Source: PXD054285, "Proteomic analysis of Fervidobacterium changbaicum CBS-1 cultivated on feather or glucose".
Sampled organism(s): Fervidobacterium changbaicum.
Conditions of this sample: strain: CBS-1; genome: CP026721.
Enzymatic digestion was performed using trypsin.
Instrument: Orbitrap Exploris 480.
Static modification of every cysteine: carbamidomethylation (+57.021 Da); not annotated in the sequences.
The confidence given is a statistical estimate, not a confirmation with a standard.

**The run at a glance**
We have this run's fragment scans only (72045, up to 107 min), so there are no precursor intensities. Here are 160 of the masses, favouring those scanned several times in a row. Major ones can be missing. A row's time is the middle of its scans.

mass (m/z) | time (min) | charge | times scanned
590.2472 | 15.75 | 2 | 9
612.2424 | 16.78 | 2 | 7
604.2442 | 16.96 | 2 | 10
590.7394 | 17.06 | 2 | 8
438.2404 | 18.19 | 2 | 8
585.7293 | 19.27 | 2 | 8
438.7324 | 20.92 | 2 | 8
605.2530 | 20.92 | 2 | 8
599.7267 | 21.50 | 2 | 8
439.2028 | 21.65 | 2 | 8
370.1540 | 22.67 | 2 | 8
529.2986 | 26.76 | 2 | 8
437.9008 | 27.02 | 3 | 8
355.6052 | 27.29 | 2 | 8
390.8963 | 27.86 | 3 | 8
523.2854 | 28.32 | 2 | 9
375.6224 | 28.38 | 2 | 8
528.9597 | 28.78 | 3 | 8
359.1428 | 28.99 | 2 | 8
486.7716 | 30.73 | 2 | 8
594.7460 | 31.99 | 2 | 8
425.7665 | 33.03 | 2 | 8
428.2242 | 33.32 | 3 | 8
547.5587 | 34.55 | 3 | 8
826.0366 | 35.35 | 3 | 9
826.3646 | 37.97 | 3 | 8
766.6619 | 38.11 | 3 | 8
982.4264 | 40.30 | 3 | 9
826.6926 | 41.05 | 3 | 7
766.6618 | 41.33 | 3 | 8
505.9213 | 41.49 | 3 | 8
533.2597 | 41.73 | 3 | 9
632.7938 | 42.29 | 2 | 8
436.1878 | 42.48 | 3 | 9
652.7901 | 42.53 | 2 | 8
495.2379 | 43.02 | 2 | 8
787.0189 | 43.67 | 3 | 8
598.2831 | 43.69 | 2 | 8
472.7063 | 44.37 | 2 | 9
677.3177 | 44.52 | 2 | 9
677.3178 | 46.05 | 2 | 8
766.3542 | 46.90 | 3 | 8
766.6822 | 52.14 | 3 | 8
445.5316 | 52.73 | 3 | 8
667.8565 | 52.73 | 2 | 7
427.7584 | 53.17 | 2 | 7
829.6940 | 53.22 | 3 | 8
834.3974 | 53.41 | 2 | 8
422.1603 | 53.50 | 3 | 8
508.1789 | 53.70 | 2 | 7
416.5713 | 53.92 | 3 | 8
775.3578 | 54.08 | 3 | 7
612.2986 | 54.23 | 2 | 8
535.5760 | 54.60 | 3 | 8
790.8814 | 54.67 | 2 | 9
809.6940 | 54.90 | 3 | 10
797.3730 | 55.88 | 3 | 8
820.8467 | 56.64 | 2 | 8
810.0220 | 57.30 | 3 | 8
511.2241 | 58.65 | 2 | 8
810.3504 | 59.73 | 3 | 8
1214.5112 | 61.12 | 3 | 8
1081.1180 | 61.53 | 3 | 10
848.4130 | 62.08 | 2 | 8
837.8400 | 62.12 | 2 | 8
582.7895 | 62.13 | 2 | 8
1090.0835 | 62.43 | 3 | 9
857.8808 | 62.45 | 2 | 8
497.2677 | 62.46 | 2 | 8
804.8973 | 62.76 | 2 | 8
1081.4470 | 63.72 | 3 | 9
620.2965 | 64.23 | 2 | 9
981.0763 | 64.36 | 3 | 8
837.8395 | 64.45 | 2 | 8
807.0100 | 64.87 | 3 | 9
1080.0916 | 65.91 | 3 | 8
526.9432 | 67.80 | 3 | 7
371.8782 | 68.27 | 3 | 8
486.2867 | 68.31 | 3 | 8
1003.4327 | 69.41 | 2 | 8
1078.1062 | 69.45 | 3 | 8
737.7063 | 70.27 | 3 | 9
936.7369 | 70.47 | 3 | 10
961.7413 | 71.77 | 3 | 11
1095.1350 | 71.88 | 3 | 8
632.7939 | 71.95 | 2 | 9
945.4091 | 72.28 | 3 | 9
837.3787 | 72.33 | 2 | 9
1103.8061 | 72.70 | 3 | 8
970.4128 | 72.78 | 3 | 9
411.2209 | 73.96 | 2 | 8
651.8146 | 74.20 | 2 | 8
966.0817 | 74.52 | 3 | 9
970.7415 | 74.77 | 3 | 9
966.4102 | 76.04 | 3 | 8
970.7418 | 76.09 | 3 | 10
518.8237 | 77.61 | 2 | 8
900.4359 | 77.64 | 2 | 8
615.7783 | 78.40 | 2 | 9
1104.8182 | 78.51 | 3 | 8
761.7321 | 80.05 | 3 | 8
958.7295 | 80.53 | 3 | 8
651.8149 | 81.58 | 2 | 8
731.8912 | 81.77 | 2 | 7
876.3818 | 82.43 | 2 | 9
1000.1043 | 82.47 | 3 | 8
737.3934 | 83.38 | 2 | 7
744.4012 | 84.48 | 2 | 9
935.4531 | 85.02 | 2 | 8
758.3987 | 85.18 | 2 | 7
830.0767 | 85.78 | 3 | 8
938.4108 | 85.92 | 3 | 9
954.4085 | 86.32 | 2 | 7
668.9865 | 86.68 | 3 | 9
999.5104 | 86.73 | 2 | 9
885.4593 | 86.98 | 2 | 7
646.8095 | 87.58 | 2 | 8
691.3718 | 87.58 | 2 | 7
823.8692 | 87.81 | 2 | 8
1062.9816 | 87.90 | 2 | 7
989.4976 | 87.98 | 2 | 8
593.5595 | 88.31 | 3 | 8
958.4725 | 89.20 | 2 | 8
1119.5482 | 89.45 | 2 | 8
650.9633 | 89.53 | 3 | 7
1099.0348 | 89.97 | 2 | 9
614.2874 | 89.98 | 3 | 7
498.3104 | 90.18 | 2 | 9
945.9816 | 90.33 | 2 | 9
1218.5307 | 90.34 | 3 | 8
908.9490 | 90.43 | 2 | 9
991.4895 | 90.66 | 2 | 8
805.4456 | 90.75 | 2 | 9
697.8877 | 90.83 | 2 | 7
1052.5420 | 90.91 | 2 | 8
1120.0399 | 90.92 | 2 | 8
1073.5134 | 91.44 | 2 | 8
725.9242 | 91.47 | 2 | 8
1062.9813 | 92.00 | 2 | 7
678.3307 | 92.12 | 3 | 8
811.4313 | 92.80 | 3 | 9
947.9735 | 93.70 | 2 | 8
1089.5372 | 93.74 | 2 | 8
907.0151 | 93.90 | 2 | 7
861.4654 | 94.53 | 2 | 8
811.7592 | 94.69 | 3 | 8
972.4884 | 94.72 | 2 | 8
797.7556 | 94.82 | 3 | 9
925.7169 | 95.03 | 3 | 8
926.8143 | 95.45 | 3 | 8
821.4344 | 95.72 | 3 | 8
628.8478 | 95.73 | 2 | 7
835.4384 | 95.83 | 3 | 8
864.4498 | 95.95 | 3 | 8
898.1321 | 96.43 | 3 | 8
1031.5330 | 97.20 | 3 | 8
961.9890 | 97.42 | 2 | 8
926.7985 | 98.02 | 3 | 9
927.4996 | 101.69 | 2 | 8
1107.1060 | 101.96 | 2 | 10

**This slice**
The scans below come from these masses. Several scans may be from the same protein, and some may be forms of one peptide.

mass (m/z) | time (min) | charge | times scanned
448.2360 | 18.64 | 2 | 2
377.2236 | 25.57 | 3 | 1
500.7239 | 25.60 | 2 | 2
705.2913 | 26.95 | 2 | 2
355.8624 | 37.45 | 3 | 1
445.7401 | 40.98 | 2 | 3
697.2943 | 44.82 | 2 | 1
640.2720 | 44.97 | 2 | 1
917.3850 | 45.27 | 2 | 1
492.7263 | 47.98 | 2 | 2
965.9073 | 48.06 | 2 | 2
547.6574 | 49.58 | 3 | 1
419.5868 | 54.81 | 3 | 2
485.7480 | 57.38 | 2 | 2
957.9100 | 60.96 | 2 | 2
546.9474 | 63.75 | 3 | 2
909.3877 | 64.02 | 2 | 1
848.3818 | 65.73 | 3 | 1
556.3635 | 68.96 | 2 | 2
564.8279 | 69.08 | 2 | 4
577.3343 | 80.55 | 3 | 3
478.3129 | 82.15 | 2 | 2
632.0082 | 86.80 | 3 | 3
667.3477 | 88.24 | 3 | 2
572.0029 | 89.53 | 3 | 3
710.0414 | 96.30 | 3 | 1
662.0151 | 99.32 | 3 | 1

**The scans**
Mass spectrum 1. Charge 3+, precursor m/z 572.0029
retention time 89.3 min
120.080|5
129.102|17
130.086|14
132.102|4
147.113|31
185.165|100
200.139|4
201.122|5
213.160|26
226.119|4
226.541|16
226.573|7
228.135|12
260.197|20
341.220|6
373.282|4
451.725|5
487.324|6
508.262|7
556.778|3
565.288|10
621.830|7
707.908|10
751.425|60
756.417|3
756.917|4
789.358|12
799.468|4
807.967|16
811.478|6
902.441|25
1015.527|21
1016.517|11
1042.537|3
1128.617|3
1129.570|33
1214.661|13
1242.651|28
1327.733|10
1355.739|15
Peak labels:
147.11	y1 +K
260.20	y2 +I
373.28	y3 +L
487.32	y4 +N
707.91	y12++
751.43	y13++ +S
807.97	y14++ +L
213.16	b2 +VL
129.10	y1-H2O
130.09	y1-NH3
185.17	a2
200.14	internal-IN-CO
201.12	internal-LS
228.14	internal-IN
341.22	internal-IIN
Shortlist: {"VLSGMDRLEIINLIK": "99%"}

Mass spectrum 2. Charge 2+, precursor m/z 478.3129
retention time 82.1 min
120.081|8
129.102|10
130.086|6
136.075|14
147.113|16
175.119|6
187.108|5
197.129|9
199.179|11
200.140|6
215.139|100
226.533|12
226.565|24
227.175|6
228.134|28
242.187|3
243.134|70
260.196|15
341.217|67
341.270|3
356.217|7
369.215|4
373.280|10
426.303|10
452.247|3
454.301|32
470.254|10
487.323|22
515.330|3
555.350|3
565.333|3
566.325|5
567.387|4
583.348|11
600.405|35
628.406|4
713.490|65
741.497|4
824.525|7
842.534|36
Compared with scan 1, this peptide measures about 758.38 Da lighter. The peaks in common include scan 1's y1, y2, y3 and y4.
Peak labels:
147.11	y1 +K
260.20	y2 +I
373.28	y3 +L
487.32	y4 +N
600.41	y5 +I
713.49	y6 +I
842.53	y7 +E
243.13	b2 +LE
356.22	b3 +I
583.35	b5 +IN
129.10	y1-H2O
130.09	y1-NH3
242.19	y2-H2O
824.53	y7-H2O
565.33	b5-H2O
215.14	a2
555.35	a5
199.18	internal-II-CO
200.14	internal-IN-CO
227.18	internal-II
228.13	internal-IN
341.22	internal-IIN
454.30	internal-IINL
Shortlist: {"LEIINLIK": "99%"}

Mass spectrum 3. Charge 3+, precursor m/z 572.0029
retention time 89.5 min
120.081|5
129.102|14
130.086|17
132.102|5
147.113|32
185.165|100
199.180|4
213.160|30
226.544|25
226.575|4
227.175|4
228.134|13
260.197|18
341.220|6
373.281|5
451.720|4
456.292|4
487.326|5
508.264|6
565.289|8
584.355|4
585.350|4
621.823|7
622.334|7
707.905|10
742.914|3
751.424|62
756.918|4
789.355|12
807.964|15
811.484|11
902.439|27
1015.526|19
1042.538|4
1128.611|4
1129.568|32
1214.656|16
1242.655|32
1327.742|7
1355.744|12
The same precursor as scan 1 and at about the same time. The peaks in common include that scan's b2, y1, y2, y3, y4, y12++, y13++ and y14++.
Peak labels:
147.11	y1 +K
260.20	y2 +I
373.28	y3 +L
487.33	y4 +N
707.91	y12++
751.42	y13++ +S
807.96	y14++ +L
213.16	b2 +VL
129.10	y1-H2O
130.09	y1-NH3
742.91	y13-NH3++
185.17	a2
199.18	internal-II-CO
227.18	internal-II
228.13	internal-IN
341.22	internal-IIN
Shortlist: {"VLSGMDRLEIINLIK": "99%"}

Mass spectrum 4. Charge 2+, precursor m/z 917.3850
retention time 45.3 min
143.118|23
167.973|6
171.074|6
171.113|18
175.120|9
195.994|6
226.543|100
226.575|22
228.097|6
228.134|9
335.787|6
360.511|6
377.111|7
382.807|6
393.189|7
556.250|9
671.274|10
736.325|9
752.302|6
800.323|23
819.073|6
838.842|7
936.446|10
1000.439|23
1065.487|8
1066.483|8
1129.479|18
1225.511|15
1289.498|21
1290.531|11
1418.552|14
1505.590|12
Peak labels:
175.12	y1 +R
393.19	y3 +M(ox)A
556.25	y4 +Y
671.27	y5 +D
800.32	y6 +E
1000.44	y8 +SI
1129.48	y9 +E
1289.50	y10 +C
1418.55	y11 +E
1505.59	y12 +S
171.11	b2 +AV
228.13	b3 +G
736.33	y6-CH4SO
936.45	y8-CH4SO
1065.49	y9-CH4SO
1225.51	y10-CH4SO
143.12	a2
377.11	internal-SEC
1066.48	y9-CH4SO 13C
Shortlist: {"AVGTSECESIEDYM(ox)AR": "99%"}

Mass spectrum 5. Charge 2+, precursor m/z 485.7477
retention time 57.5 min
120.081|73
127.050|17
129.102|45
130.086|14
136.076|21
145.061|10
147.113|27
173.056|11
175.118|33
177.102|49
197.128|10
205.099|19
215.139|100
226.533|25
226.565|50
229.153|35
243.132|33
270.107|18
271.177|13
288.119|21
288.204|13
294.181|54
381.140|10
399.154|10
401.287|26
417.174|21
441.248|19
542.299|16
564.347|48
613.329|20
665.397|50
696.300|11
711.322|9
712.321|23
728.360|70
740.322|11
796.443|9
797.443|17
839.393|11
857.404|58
Peak labels:
147.11	y1 +K
294.18	y2 +F
441.25	y3 +F
542.30	y4 +T
613.33	y5 +A
728.36	y6 +D
857.40	y7 +E
243.13	b2 +LE
129.10	y1-H2O
130.09	y1-NH3
839.39	y7-H2O
215.14	a2
270.11	internal-DAT-H2O
288.12	internal-DAT
120.08	immonium F
Shortlist: {"LEDATFFK": "99%"}

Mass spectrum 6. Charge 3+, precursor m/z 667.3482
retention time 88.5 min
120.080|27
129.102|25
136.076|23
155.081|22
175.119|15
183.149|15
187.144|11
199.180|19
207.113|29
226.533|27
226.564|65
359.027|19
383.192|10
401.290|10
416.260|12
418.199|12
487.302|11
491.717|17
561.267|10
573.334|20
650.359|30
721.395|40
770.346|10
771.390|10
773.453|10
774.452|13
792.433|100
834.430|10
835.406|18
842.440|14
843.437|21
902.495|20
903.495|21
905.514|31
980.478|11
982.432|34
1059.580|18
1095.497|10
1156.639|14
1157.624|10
Peak labels:
175.12	y1 +R
416.26	y4 +IGA
487.30	y5 +A
650.36	y6 +Y
721.40	y7 +A
792.43	y8 +A
905.51	y9 +I
418.20	b8++
982.43	b9 +M(ox)
491.72	b9++
1095.50	b10 +I
136.08	immonium Y
Shortlist: {"DPHSVLEGM(ox)IIAAYAIGAR": "99%"}
Probable second peptide in the scan: DGKPYPIAPGVESLGDLIR, 3+, precursor 666.36. Ions: b5 561.27, y5 573.33, y7 773.45, b8 842.44, y8 902.50

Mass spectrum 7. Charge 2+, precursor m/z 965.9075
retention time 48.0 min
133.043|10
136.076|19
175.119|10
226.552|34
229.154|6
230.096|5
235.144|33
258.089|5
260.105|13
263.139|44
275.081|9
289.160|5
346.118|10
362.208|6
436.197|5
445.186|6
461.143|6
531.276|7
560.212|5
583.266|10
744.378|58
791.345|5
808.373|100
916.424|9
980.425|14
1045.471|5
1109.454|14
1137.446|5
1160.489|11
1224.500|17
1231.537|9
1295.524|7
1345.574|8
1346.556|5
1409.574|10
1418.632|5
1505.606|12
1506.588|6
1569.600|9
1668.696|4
Peak labels:
175.12	y1 +R
289.16	y2 +N
436.20	y3 +M(ox)
583.27	y4 +F
808.37	y7 +PGA
980.43	y9 +GD
1109.45	y10 +E
1224.50	y11 +D
1295.52	y12 +A
1409.57	y13 +N
1569.60	y14 +C
1668.70	y15 +V
263.14	b2 +YV
362.21	b3 +V
744.38	y7-CH4SO
791.35	y7-NH3
916.42	y9-CH4SO
1045.47	y10-CH4SO
1160.49	y11-CH4SO
1231.54	y12-CH4SO
1345.57	y13-CH4SO
1505.61	y14-CH4SO
235.14	a2
260.11	internal-VC
275.08	internal-CN
346.12	internal-CNA
445.19	internal-VCNA
461.14	internal-CNAD
133.04	immonium C(cam)
136.08	immonium Y
Shortlist: {"YVVCNADEGDPGAFM(ox)NR": "99%"}

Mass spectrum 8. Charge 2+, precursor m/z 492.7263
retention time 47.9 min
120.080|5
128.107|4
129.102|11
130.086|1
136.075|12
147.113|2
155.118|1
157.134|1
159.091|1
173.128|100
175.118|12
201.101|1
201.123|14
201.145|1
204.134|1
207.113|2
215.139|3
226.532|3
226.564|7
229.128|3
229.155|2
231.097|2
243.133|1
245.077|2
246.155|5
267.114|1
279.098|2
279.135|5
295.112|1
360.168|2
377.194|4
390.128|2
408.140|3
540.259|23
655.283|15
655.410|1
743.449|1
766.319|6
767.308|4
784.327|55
Peak labels:
175.12	y1 +R
246.16	y2 +A
377.19	y3 +M
540.26	y4 +Y
655.28	y5 +D
784.33	y6 +E
201.12	b2 +SI
229.13	y2-NH3
360.17	y3-NH3
766.32	y6-H2O
767.31	y6-NH3
173.13	a2
215.14	internal-IE-CO
243.13	internal-IE
245.08	internal-ED
267.11	internal-YM-CO
279.10	internal-DY
295.11	internal-YM
390.13	internal-EDY-H2O
408.14	internal-EDY
136.08	immonium Y
Shortlist: {"SIEDYMAR": "99%"}

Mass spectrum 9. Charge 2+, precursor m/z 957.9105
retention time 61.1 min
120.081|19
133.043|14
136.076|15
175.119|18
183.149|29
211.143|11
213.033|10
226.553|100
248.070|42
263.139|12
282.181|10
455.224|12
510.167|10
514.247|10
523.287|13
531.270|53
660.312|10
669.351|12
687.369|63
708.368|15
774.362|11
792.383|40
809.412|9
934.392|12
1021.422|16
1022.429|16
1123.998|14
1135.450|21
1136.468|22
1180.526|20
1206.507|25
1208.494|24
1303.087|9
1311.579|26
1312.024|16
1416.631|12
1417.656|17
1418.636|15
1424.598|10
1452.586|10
Against scan 7, the neutral mass is about 15.99 Da lighter. Recurring here: that scan's b2 and y1. Moved by the same mass: that scan's y7 to 792.38, y11 to 1208.49.
Peak labels:
175.12	y1 +R
792.38	y7
1208.49	y11
263.14	b2 +YV
120.08	immonium F
133.04	immonium C(cam)
136.08	immonium Y
Shortlist: {"YVVCNADEGDPGAFMNR": "90%"}

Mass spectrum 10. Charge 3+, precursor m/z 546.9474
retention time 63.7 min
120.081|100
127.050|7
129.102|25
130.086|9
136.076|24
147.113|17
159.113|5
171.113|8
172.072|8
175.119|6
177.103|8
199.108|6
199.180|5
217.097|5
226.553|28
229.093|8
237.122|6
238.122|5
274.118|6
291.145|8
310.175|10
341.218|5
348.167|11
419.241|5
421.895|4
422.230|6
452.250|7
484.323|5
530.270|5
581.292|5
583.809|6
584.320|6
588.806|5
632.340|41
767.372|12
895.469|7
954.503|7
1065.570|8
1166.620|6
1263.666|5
Peak labels:
147.11	y1 +K
310.18	y2 +Y
452.25	y4 +AA
581.29	y5 +E
767.37	y6 +W
895.47	y7 +K
1065.57	y9 +GL
1166.62	y10 +T
583.81	y10++
1263.67	y11 +P
632.34	y11++
172.07	b3 +GGG
229.09	b4 +G
129.10	y1-H2O
130.09	y1-NH3
171.11	internal-GL
199.11	internal-PT
120.08	immonium F
136.08	immonium Y
Shortlist: {"GGGGFPTGLKWEAAYK": "99%"}

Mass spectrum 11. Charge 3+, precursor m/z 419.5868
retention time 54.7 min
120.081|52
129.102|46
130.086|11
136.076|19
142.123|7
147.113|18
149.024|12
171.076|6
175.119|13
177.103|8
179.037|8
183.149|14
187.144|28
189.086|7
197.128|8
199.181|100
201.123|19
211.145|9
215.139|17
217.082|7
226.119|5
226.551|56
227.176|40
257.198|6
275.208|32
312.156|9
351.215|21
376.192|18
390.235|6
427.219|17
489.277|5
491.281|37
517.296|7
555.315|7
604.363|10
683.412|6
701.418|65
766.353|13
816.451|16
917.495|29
Peak labels:
147.11	y1 +K
275.21	y2 +K
390.24	y3 +D
491.28	y4 +T
604.36	y5 +I
701.42	y6 +P
351.22	y6++
816.45	y7 +D
917.50	y8 +T
227.18	b2 +LL
129.10	y1-H2O
130.09	y1-NH3
257.20	y2-H2O
683.41	y6-H2O
199.18	a2
183.15	internal-PI-CO
187.14	internal-LT-CO
189.09	internal-TD-CO
197.13	internal-LT-H2O
211.15	internal-PI
215.14	internal-LT
217.08	internal-TD
427.22	internal-LTDP
555.32	internal-PITDK
Shortlist: {"LLLTDPITDKK": "99%"}

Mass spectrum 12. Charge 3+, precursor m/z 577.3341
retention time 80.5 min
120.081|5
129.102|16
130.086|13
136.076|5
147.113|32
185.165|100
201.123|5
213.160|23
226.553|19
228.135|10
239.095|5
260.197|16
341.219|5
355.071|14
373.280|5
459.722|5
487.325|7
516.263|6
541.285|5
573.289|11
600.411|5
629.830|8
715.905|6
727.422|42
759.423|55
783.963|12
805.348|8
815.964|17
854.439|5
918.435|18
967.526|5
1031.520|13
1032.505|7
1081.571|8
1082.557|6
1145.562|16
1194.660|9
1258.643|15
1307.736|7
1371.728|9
Compared with scan 1, this peptide measures about 15.99 Da heavier. Shared peaks include that scan's b2, y1, y2, y3 and y4. Shifted by that mass, divided by the ion's charge: scan 1's y12++ to 715.91, y13++ to 759.42, y14++ to 815.96.
Peak labels:
147.11	y1 +K
260.20	y2 +I
373.28	y3 +L
487.33	y4 +N
600.41	y5 +I
715.91	y12++
759.42	y13++ +S
815.96	y14++ +L
213.16	b2 +VL
129.10	y1-H2O
130.09	y1-NH3
727.42	y13-CH4SO++
783.96	y14-CH4SO++
185.17	a2
201.12	internal-LS
228.14	internal-IN
341.22	internal-IIN
Shortlist: {"VLSGM(ox)DRLEIINLIK": "99%"}

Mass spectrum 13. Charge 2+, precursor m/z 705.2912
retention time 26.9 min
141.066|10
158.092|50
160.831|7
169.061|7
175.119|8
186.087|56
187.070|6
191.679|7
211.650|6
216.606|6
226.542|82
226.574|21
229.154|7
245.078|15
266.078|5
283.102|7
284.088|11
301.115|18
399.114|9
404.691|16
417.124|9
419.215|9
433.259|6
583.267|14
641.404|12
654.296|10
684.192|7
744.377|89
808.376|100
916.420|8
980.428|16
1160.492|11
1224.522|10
Relative to scan 7, the neutral mass is about 521.23 Da lighter. The peaks in common include that scan's y1, y4, y7 and y9.
Peak labels:
175.12	y1 +R
583.27	y4 +FM(ox)N
654.30	y5 +A
808.38	y7 +PG
404.69	y7++
980.43	y9 +GD
186.09	b2 +NA
301.12	b3 +D
744.38	y7-CH4SO
1160.49	y11-CH4SO
169.06	b2-NH3
283.10	b3-H2O
284.09	b3-NH3
158.09	a2
187.07	internal-AD
245.08	internal-DE
417.12	internal-DEGD
Shortlist: {"NADEGDPGAFM(ox)NR": "99%"}

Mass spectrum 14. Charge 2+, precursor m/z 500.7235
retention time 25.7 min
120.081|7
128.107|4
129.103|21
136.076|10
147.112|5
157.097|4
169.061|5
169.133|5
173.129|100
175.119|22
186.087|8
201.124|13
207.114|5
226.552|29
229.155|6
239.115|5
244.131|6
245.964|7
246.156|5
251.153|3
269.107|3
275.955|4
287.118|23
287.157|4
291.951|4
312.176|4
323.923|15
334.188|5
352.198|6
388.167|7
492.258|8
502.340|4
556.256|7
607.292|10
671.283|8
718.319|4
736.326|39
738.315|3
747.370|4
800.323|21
Against scan 8, the neutral mass is about 15.99 Da heavier. Recurring here: that scan's b2, y1 and y2. Moved by the same mass: scan 8's y4 to 556.26, y5 to 671.28, y6 to 800.32.
Peak labels:
175.12	y1 +R
246.16	y2 +A
556.26	y4 +YM(ox)
671.28	y5 +D
800.32	y6 +E
201.12	b2 +SI
492.26	y4-CH4SO
736.33	y6-CH4SO
173.13	a2
136.08	immonium Y
Shortlist: {"SIEDYM(ox)AR": "99%"}

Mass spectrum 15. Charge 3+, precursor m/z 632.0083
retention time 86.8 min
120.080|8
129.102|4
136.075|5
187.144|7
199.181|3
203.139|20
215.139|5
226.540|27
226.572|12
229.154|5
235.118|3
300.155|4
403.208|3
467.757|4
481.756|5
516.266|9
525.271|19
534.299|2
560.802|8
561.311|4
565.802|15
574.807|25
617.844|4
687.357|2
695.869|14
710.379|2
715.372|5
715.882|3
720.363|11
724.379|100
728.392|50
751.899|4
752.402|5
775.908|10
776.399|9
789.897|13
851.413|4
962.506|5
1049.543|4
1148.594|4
Peak labels:
203.14	y2 +IA
215.14	b2 +TL
728.39	b6
962.51	b8 +PH
481.76	b8++
1049.54	b9 +S
525.27	b9++
1148.59	b10 +V
574.81	b10++
695.87	b12++ +LE
724.38	b13++ +G
789.90	b14++ +M
710.38	b6-H2O
516.27	b9-H2O++
565.80	b10-H2O++
687.36	b12-NH3++
715.37	b13-H2O++
187.14	a2
235.12	internal-PH
300.16	internal-LEG
534.30	internal-PHSVL
Shortlist: {"TLLERDPHSVLEGMIIA": "99%"}

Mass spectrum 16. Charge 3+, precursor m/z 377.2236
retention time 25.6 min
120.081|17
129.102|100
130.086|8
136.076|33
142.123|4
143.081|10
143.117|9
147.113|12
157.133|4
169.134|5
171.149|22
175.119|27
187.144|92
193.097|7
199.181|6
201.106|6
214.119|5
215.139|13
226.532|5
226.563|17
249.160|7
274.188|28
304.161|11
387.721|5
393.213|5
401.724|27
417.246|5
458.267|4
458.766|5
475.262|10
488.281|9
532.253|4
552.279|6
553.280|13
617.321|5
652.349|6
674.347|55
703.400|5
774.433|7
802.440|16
Peak labels:
175.12	y1 +R
304.16	y2 +E
417.25	y3 +I
488.28	y4 +A
617.32	y5 +E
674.35	y6 +G
802.44	y7 +K
401.72	y7++
458.27	y8++ +L
215.14	b2 +TL
393.21	y7-NH3++
187.14	a2
458.77	y8++ 13C
Shortlist: {"TLLKGEAIER": "99%"}

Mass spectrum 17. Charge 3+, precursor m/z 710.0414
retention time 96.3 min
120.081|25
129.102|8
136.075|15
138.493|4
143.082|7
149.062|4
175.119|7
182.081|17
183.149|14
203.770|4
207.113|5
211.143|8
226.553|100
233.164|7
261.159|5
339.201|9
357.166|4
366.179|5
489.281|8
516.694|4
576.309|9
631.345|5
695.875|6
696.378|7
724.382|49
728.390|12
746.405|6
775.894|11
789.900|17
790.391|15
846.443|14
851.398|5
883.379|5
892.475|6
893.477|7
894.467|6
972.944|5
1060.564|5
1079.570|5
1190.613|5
Compared with scan 15, the neutral mass is about 234.10 Da heavier. Shared peaks include scan 15's b6, b12++, b13++ and b14++.
Peak labels:
182.08	y1 +Y
1079.57	y10
728.39	b6
631.35	b11++
695.88	b12++ +E
724.38	b13++ +G
789.90	b14++ +M
846.44	b15++ +I
894.47	b16-NH3++
136.08	immonium Y
696.38	b12++ 13C
Shortlist: {"TLLERDPHSVLEGMIIAAY": "90%"}

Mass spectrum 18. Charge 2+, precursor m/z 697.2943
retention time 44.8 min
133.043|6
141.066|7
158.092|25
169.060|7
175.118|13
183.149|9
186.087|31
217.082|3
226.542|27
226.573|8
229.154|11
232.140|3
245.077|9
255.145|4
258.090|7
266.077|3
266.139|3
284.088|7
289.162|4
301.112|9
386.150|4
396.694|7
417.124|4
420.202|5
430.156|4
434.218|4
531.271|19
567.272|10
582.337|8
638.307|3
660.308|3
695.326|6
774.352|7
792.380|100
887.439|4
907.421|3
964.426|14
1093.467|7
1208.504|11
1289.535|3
Against scan 13, the neutral mass is about 15.99 Da lighter. Shared peaks include scan 13's b2, b3 and y1. Moved by the same mass, divided by the ion's charge: scan 13's y4 to 567.27, y5 to 638.31, y7 to 792.38, y7++ to 396.69, y9 to 964.43.
Peak labels:
175.12	y1 +R
289.16	y2 +N
420.20	y3 +M
567.27	y4 +F
638.31	y5 +A
695.33	y6 +G
792.38	y7 +P
396.69	y7++
964.43	y9 +GD
1093.47	y10 +E
1208.50	y11 +D
186.09	b2 +NA
301.11	b3 +D
430.16	b4 +E
169.06	b2-NH3
284.09	b3-NH3
158.09	a2
217.08	internal-DE-CO
245.08	internal-DE
417.12	internal-DEGD
Shortlist: {"NADEGDPGAFMNR": "99%"}

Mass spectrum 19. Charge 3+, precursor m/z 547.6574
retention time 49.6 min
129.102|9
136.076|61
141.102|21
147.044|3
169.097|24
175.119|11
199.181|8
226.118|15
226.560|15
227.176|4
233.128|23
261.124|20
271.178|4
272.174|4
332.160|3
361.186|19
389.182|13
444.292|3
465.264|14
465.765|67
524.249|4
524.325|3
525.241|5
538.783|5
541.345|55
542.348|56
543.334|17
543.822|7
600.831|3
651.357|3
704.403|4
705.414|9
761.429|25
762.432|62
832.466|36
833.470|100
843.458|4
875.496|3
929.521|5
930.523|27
Peak labels:
175.12	y1 +R
875.50	y7
600.83	y10++ +DPI
651.36	y11++ +T
227.18	b2 +LL
199.18	a2
Shortlist: {"LLLTDPITDKKVER": "90%"}
Probable second peptide in the scan: YPAGYPGVIR, 2+, precursor 546.79. Ions: b2 261.12, b3 332.16, b4 389.18, y4 444.29, y5 541.35, y7 761.43, y8 832.47, y9 929.52

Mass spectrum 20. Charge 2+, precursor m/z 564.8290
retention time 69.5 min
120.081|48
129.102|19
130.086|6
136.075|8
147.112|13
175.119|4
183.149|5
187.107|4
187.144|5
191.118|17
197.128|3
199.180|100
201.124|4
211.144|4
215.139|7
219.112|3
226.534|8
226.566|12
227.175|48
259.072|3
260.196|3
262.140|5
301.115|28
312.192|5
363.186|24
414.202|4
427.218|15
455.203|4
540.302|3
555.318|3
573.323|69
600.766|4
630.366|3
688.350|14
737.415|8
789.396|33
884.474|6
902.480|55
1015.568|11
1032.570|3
Relative to scan 11, this peptide measures about 128.10 Da lighter. The peaks in common include scan 11's b2 and y1. Moved by the same mass: scan 11's y3 to 262.14 (y2 here), y4 to 363.19 (y3 here), y6 to 573.32 (y5 here), y7 to 688.35 (y6 here), y8 to 789.40 (y7 here).
Peak labels:
147.11	y1 +K
262.14	y2 +D
363.19	y3 +T
573.32	y5 +PI
688.35	y6 +D
789.40	y7 +T
902.48	y8 +L
1015.57	y9 +L
227.18	b2 +LL
129.10	y1-H2O
130.09	y1-NH3
555.32	y5-H2O
884.47	y8-H2O
199.18	a2
183.15	internal-PI-CO
187.14	internal-LT-CO
197.13	internal-LT-H2O
211.14	internal-PI
215.14	internal-LT
312.19	internal-PIT
427.22	internal-LTDP
Shortlist: {"LLLTDPITDK": "99%"}

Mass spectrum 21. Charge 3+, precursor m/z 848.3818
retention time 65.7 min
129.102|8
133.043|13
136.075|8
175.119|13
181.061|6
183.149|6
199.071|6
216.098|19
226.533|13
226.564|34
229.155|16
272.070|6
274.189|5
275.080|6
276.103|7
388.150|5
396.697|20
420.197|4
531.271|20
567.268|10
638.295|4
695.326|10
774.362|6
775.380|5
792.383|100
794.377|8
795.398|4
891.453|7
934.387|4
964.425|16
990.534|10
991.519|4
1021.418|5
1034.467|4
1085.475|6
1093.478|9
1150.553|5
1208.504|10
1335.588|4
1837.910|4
Against scan 9, the neutral mass is about 628.32 Da heavier. Shared peaks include that scan's y1 and y11. Shifted by that mass: that scan's b2 to 891.45 (b8 here).
Peak labels:
175.12	y1 +R
420.20	y3 +MN
567.27	y4 +F
695.33	y6 +GA
964.43	y9 +GDP
1093.48	y10 +E
1208.50	y11 +D
216.10	b2 +SQ
388.15	b4 +GD
792.38	b7 +IKY
396.70	b7++
891.45	b8 +V
990.53	b9 +V
1150.55	b10 +C
199.07	b2-NH3
275.08	internal-CN
133.04	immonium C(cam)
136.08	immonium Y
Shortlist: {"SQGDIKYVVCNADEGDPGAFMNR": "99%"}

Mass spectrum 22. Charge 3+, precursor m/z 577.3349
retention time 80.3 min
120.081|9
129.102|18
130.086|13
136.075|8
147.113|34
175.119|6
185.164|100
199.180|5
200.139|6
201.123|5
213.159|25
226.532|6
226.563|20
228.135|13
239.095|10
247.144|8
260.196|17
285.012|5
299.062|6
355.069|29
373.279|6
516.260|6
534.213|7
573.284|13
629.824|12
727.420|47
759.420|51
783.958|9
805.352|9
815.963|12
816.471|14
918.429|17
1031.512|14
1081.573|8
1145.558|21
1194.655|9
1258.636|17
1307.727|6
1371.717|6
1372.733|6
The same precursor as scan 12 and at about the same time. The peaks in common include that scan's b2, y1, y2, y3, y13++ and y14++.
Peak labels:
147.11	y1 +K
260.20	y2 +I
373.28	y3 +L
759.42	y13++
815.96	y14++ +L
213.16	b2 +VL
129.10	y1-H2O
130.09	y1-NH3
727.42	y13-CH4SO++
783.96	y14-CH4SO++
185.16	a2
200.14	internal-IN-CO
201.12	internal-LS
228.14	internal-IN
816.47	y14++ 13C
Shortlist: {"VLSGM(ox)DRLEIINLIK": "90%"}

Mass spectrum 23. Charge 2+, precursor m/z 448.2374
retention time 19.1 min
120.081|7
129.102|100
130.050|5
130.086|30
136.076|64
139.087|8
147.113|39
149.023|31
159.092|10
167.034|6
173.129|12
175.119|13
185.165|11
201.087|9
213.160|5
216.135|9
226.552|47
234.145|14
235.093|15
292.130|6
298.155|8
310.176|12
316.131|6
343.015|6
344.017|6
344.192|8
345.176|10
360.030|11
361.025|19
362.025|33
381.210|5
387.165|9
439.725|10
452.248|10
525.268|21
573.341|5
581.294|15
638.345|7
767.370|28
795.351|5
Against scan 10, this peptide measures about 743.36 Da lighter. Recurring here: scan 10's y1, y2, y4, y5 and y6.
Peak labels:
147.11	y1 +K
310.18	y2 +Y
381.21	y3 +A
452.25	y4 +A
581.29	y5 +E
767.37	y6 +W
129.10	y1-H2O
130.09	y1-NH3
298.16	b2-NH3
439.73	precursor-NH3++
387.17	internal-WEA
136.08	immonium Y
159.09	immonium W
Shortlist: {"KWEAAYK": "99%"}

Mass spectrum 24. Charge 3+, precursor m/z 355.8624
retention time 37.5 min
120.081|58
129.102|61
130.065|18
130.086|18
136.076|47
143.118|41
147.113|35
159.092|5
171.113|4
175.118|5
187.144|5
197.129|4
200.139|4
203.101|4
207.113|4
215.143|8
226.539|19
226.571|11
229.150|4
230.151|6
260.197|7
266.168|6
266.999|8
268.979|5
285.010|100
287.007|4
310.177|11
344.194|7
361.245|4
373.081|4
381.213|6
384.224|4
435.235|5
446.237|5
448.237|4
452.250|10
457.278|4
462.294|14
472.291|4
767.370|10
Compared with scan 23, this peptide measures about 170.11 Da heavier. Shared peaks include that scan's y1, y2, y3, y4 and y6.
Peak labels:
147.11	y1 +K
310.18	y2 +Y
381.21	y3 +A
452.25	y4 +A
767.37	y6 +WE
448.24	y7++ +K
171.11	b2 +GL
129.10	y1-H2O
130.09	y1-NH3
143.12	a2
136.08	immonium Y
159.09	immonium W
Shortlist: {"GLKWEAAYK": "99%"}

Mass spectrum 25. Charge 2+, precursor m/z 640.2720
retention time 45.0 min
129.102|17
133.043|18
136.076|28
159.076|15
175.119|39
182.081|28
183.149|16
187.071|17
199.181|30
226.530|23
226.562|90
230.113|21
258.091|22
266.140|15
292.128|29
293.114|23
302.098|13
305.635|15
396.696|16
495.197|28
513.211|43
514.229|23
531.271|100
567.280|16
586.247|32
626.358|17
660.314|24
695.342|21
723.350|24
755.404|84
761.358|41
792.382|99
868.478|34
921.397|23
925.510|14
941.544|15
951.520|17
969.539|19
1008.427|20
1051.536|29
Compared with scan 18, the neutral mass is about 114.04 Da lighter. Shared peaks include scan 18's y1, y4, y6, y7 and y7++. Moved by the same mass: scan 18's b3 to 187.07 (b2 here).
Peak labels:
175.12	y1 +R
567.28	y4 +FMN
695.34	y6 +GA
792.38	y7 +P
396.70	y7++
187.07	b2 +AD
159.08	a2
Shortlist: {"ADEGDPGAFMNR": "80%"}

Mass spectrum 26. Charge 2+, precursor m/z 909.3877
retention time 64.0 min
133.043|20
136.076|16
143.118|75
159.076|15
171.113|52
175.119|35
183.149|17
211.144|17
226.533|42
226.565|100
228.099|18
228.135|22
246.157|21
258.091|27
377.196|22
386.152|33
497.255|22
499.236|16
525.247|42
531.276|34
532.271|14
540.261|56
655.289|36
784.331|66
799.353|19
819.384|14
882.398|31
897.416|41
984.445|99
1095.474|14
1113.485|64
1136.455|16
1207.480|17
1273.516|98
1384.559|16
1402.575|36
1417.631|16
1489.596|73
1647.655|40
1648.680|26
Against scan 4, the neutral mass is about 15.99 Da lighter. Shared peaks include scan 4's b2, b3 and y1. Moved by the same mass: scan 4's y3 to 377.20, y4 to 540.26, y5 to 655.29, y6 to 784.33, y8 to 984.45.
Peak labels:
175.12	y1 +R
246.16	y2 +A
377.20	y3 +M
540.26	y4 +Y
655.29	y5 +D
784.33	y6 +E
897.42	y7 +I
984.45	y8 +S
1113.49	y9 +E
1273.52	y10 +C
1402.58	y11 +E
1489.60	y12 +S
1647.66	y14 +GT
171.11	b2 +AV
228.14	b3 +G
1095.47	y9-H2O
1384.56	y11-H2O
143.12	a2
159.08	internal-GT
133.04	immonium C(cam)
136.08	immonium Y
Shortlist: {"AVGTSECESIEDYMAR": "99%"}

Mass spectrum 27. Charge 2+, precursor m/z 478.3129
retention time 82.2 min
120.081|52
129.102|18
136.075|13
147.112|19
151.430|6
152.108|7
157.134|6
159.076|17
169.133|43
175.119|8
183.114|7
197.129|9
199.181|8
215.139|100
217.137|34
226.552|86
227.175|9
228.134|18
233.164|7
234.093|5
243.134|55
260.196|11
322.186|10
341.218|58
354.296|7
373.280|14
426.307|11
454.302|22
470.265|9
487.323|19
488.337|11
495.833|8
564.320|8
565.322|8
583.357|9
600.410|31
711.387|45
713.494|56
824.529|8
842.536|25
The same precursor as scan 2 and at about the same time. Shared peaks include scan 2's b2, y1, y2, y3, y4, y5, y6 and y7.
Peak labels:
147.11	y1 +K
260.20	y2 +I
373.28	y3 +L
487.32	y4 +N
600.41	y5 +I
713.49	y6 +I
842.54	y7 +E
243.13	b2 +LE
129.10	y1-H2O
824.53	y7-H2O
215.14	a2
341.22	internal-IIN
454.30	internal-IINL
Shortlist: {"LEIINLIK": "99%"}

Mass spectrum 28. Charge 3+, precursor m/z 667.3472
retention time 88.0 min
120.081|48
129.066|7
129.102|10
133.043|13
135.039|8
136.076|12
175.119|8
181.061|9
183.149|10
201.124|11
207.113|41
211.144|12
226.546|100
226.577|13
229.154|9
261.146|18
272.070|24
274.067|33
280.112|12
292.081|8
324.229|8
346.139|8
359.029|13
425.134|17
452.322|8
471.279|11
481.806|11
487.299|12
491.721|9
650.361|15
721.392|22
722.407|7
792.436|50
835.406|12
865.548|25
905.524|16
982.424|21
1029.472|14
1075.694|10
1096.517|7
The same precursor as scan 6. Shared peaks include scan 6's b9, b9++, y1, y5, y6, y7, y8 and y9.
Peak labels:
175.12	y1 +R
487.30	y5
650.36	y6 +Y
721.39	y7 +A
792.44	y8 +A
905.52	y9 +I
835.41	b8
982.42	b9 +M(ox)
491.72	b9++
136.08	immonium Y
Shortlist: {"DPHSVLEGM(ox)IIAAYAIGAR": "90%"}

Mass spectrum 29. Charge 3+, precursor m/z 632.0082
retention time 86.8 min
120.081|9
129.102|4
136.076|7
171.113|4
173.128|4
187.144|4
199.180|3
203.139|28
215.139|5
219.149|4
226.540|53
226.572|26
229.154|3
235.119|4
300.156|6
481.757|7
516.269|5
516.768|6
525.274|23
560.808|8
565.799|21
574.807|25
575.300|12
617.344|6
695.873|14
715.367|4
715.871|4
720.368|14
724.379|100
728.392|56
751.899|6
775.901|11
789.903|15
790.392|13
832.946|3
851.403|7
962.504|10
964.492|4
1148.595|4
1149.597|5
Same precursor as scan 15 and at about the same time. The peaks in common include scan 15's b8++, b9++, b10, b10++, b12++, b13++, b14++ and y2.
Peak labels:
203.14	y2 +IA
215.14	b2 +TL
728.39	b6
962.50	b8 +PH
481.76	b8++
525.27	b9++ +S
1148.60	b10 +V
574.81	b10++
695.87	b12++ +LE
724.38	b13++ +G
789.90	b14++ +M
516.27	b9-H2O++
565.80	b10-H2O++
715.37	b13-H2O++
715.87	b13-NH3++
187.14	a2
235.12	internal-PH
300.16	internal-LEG
516.77	b9-H2O++ 13C
1149.60	b10 13C
Shortlist: {"TLLERDPHSVLEGMIIA": "99%"}

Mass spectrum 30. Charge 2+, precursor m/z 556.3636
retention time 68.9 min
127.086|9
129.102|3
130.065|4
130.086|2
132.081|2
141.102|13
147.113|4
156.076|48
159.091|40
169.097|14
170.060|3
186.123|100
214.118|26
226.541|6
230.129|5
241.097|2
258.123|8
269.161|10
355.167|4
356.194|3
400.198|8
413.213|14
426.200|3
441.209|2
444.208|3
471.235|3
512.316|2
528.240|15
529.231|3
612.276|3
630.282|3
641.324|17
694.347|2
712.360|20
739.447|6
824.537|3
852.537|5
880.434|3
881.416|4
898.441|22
Against scan 2, the neutral mass is about 156.10 Da heavier. Shared peaks include scan 2's y1. Moved by the same mass: that scan's b3 to 512.32 (b4 here), b5 to 739.45 (b6 here).
Peak labels:
147.11	y1 +K
512.32	b4
739.45	b6 +IN
852.54	b7 +L
129.10	y1-H2O
130.09	y1-NH3
824.54	y7-H2O
Shortlist: {"RLEIINLIK": "70%"}

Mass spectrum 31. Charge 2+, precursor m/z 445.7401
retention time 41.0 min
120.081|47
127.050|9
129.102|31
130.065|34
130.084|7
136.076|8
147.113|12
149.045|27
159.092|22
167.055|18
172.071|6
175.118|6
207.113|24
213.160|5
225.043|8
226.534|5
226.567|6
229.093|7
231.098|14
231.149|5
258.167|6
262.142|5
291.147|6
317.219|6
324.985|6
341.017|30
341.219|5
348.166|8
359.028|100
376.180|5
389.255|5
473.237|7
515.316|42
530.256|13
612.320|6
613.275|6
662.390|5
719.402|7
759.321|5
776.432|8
Relative to scan 10, this peptide measures about 748.35 Da lighter. The peaks in common include scan 10's b3, b4 and y1. Moved by the same mass, divided by the ion's charge: that scan's y9 to 317.22 (y3 here), y11 to 515.32 (y5 here), y11++ to 258.17 (y5++ here).
Peak labels:
147.11	y1 +K
317.22	y3 +GL
515.32	y5 +PT
258.17	y5++
662.39	y6 +F
719.40	y7 +G
776.43	y8 +G
172.07	b3 +GGG
229.09	b4 +G
129.10	y1-H2O
130.08	y1-NH3
613.28	b8-H2O
120.08	immonium F
Shortlist: {"GGGGFPTGLK": "99%"}

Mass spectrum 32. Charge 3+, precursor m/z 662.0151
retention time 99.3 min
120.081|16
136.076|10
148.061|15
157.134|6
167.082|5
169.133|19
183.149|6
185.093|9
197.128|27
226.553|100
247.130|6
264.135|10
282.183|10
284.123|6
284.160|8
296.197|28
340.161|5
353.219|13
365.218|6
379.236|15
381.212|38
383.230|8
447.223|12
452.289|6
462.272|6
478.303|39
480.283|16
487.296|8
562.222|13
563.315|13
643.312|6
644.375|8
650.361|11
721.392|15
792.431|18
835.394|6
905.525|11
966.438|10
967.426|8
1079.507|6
Relative to scan 28, the neutral mass is about 16.00 Da lighter. Recurring here: that scan's b8, y5, y6, y7, y8 and y9. Moved by the same mass: scan 28's b9 to 966.44.
Peak labels:
487.30	y5
650.36	y6 +Y
721.39	y7 +A
792.43	y8 +A
905.53	y9 +I
835.39	b8
966.44	b9 +M
1079.51	b10 +I
185.09	a2
136.08	immonium Y
Shortlist: {"DPHSVLEGMIIAAYAIGAR": "90%"}

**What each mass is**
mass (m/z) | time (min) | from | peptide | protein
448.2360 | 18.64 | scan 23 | KWEAAYK | 4Fe-4S dicluster domain-containing protein (A0ABX5QUE9)
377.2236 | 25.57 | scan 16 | TLLKGEAIER | 4Fe-4S dicluster domain-containing protein (A0ABX5QUE9)
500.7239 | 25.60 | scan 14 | SIEDYM(ox)AR | 4Fe-4S dicluster domain-containing protein (A0ABX5QUE9)
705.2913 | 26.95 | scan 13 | NADEGDPGAFM(ox)NR | 4Fe-4S dicluster domain-containing protein (A0ABX5QUE9)
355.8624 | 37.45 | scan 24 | GLKWEAAYK | 4Fe-4S dicluster domain-containing protein (A0ABX5QUE9)
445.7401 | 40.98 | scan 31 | GGGGFPTGLK | 4Fe-4S dicluster domain-containing protein (A0ABX5QUE9)
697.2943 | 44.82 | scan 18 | NADEGDPGAFMNR | 4Fe-4S dicluster domain-containing protein (A0ABX5QUE9)
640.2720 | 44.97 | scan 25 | ADEGDPGAFMNR (uncertain) | 4Fe-4S dicluster domain-containing protein (A0ABX5QUE9), if the peptide is right
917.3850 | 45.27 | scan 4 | AVGTSECESIEDYM(ox)AR | 4Fe-4S dicluster domain-containing protein (A0ABX5QUE9)
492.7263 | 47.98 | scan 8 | SIEDYMAR | 4Fe-4S dicluster domain-containing protein (A0ABX5QUE9)
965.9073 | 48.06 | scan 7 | YVVCNADEGDPGAFM(ox)NR | 4Fe-4S dicluster domain-containing protein (A0ABX5QUE9)
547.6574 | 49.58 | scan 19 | LLLTDPITDKKVER | 4Fe-4S dicluster domain-containing protein (A0ABX5QUE9)
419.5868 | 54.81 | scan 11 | LLLTDPITDKK | 4Fe-4S dicluster domain-containing protein (A0ABX5QUE9)
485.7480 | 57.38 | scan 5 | LEDATFFK | 4Fe-4S dicluster domain-containing protein (A0ABX5QUE9)
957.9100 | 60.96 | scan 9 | YVVCNADEGDPGAFMNR | 4Fe-4S dicluster domain-containing protein (A0ABX5QUE9)
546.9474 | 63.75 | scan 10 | GGGGFPTGLKWEAAYK | 4Fe-4S dicluster domain-containing protein (A0ABX5QUE9)
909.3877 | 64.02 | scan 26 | AVGTSECESIEDYMAR | 4Fe-4S dicluster domain-containing protein (A0ABX5QUE9)
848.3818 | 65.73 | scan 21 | SQGDIKYVVCNADEGDPGAFMNR | 4Fe-4S dicluster domain-containing protein (A0ABX5QUE9)
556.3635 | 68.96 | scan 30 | RLEIINLIK (uncertain) | 4Fe-4S dicluster domain-containing protein (A0ABX5QUE9), if the peptide is right
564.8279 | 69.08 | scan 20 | LLLTDPITDK | 4Fe-4S dicluster domain-containing protein (A0ABX5QUE9)
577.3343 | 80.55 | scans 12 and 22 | VLSGM(ox)DRLEIINLIK | 4Fe-4S dicluster domain-containing protein (A0ABX5QUE9)
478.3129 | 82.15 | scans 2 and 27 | LEIINLIK | 4Fe-4S dicluster domain-containing protein (A0ABX5QUE9)
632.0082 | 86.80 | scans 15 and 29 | TLLERDPHSVLEGMIIA | 4Fe-4S dicluster domain-containing protein (A0ABX5QUE9)
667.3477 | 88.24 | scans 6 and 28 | DPHSVLEGM(ox)IIAAYAIGAR | 4Fe-4S dicluster domain-containing protein (A0ABX5QUE9)
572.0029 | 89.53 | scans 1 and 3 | VLSGMDRLEIINLIK | 4Fe-4S dicluster domain-containing protein (A0ABX5QUE9)
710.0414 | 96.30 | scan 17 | TLLERDPHSVLEGMIIAAY | 4Fe-4S dicluster domain-containing protein (A0ABX5QUE9)
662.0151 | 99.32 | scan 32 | DPHSVLEGMIIAAYAIGAR | 4Fe-4S dicluster domain-containing protein (A0ABX5QUE9)

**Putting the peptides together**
- Scans 1, 2, 3, 4, 5, 6, 7, 8, 9, 10, 11, 12, 13, 14, 15, 16, 17, 18, 19, 20, 21, 22, 23, 24, 26, 27, 28, 29, 31 and 32: 19 peptides of 4Fe-4S dicluster domain-containing protein (CBS1_01715, A0ABX5QUE9). These scans cover residues 109-140, 149-164, 173-187 and 195-257 of its 624 residues. Scans 25 and 30 may belong here too.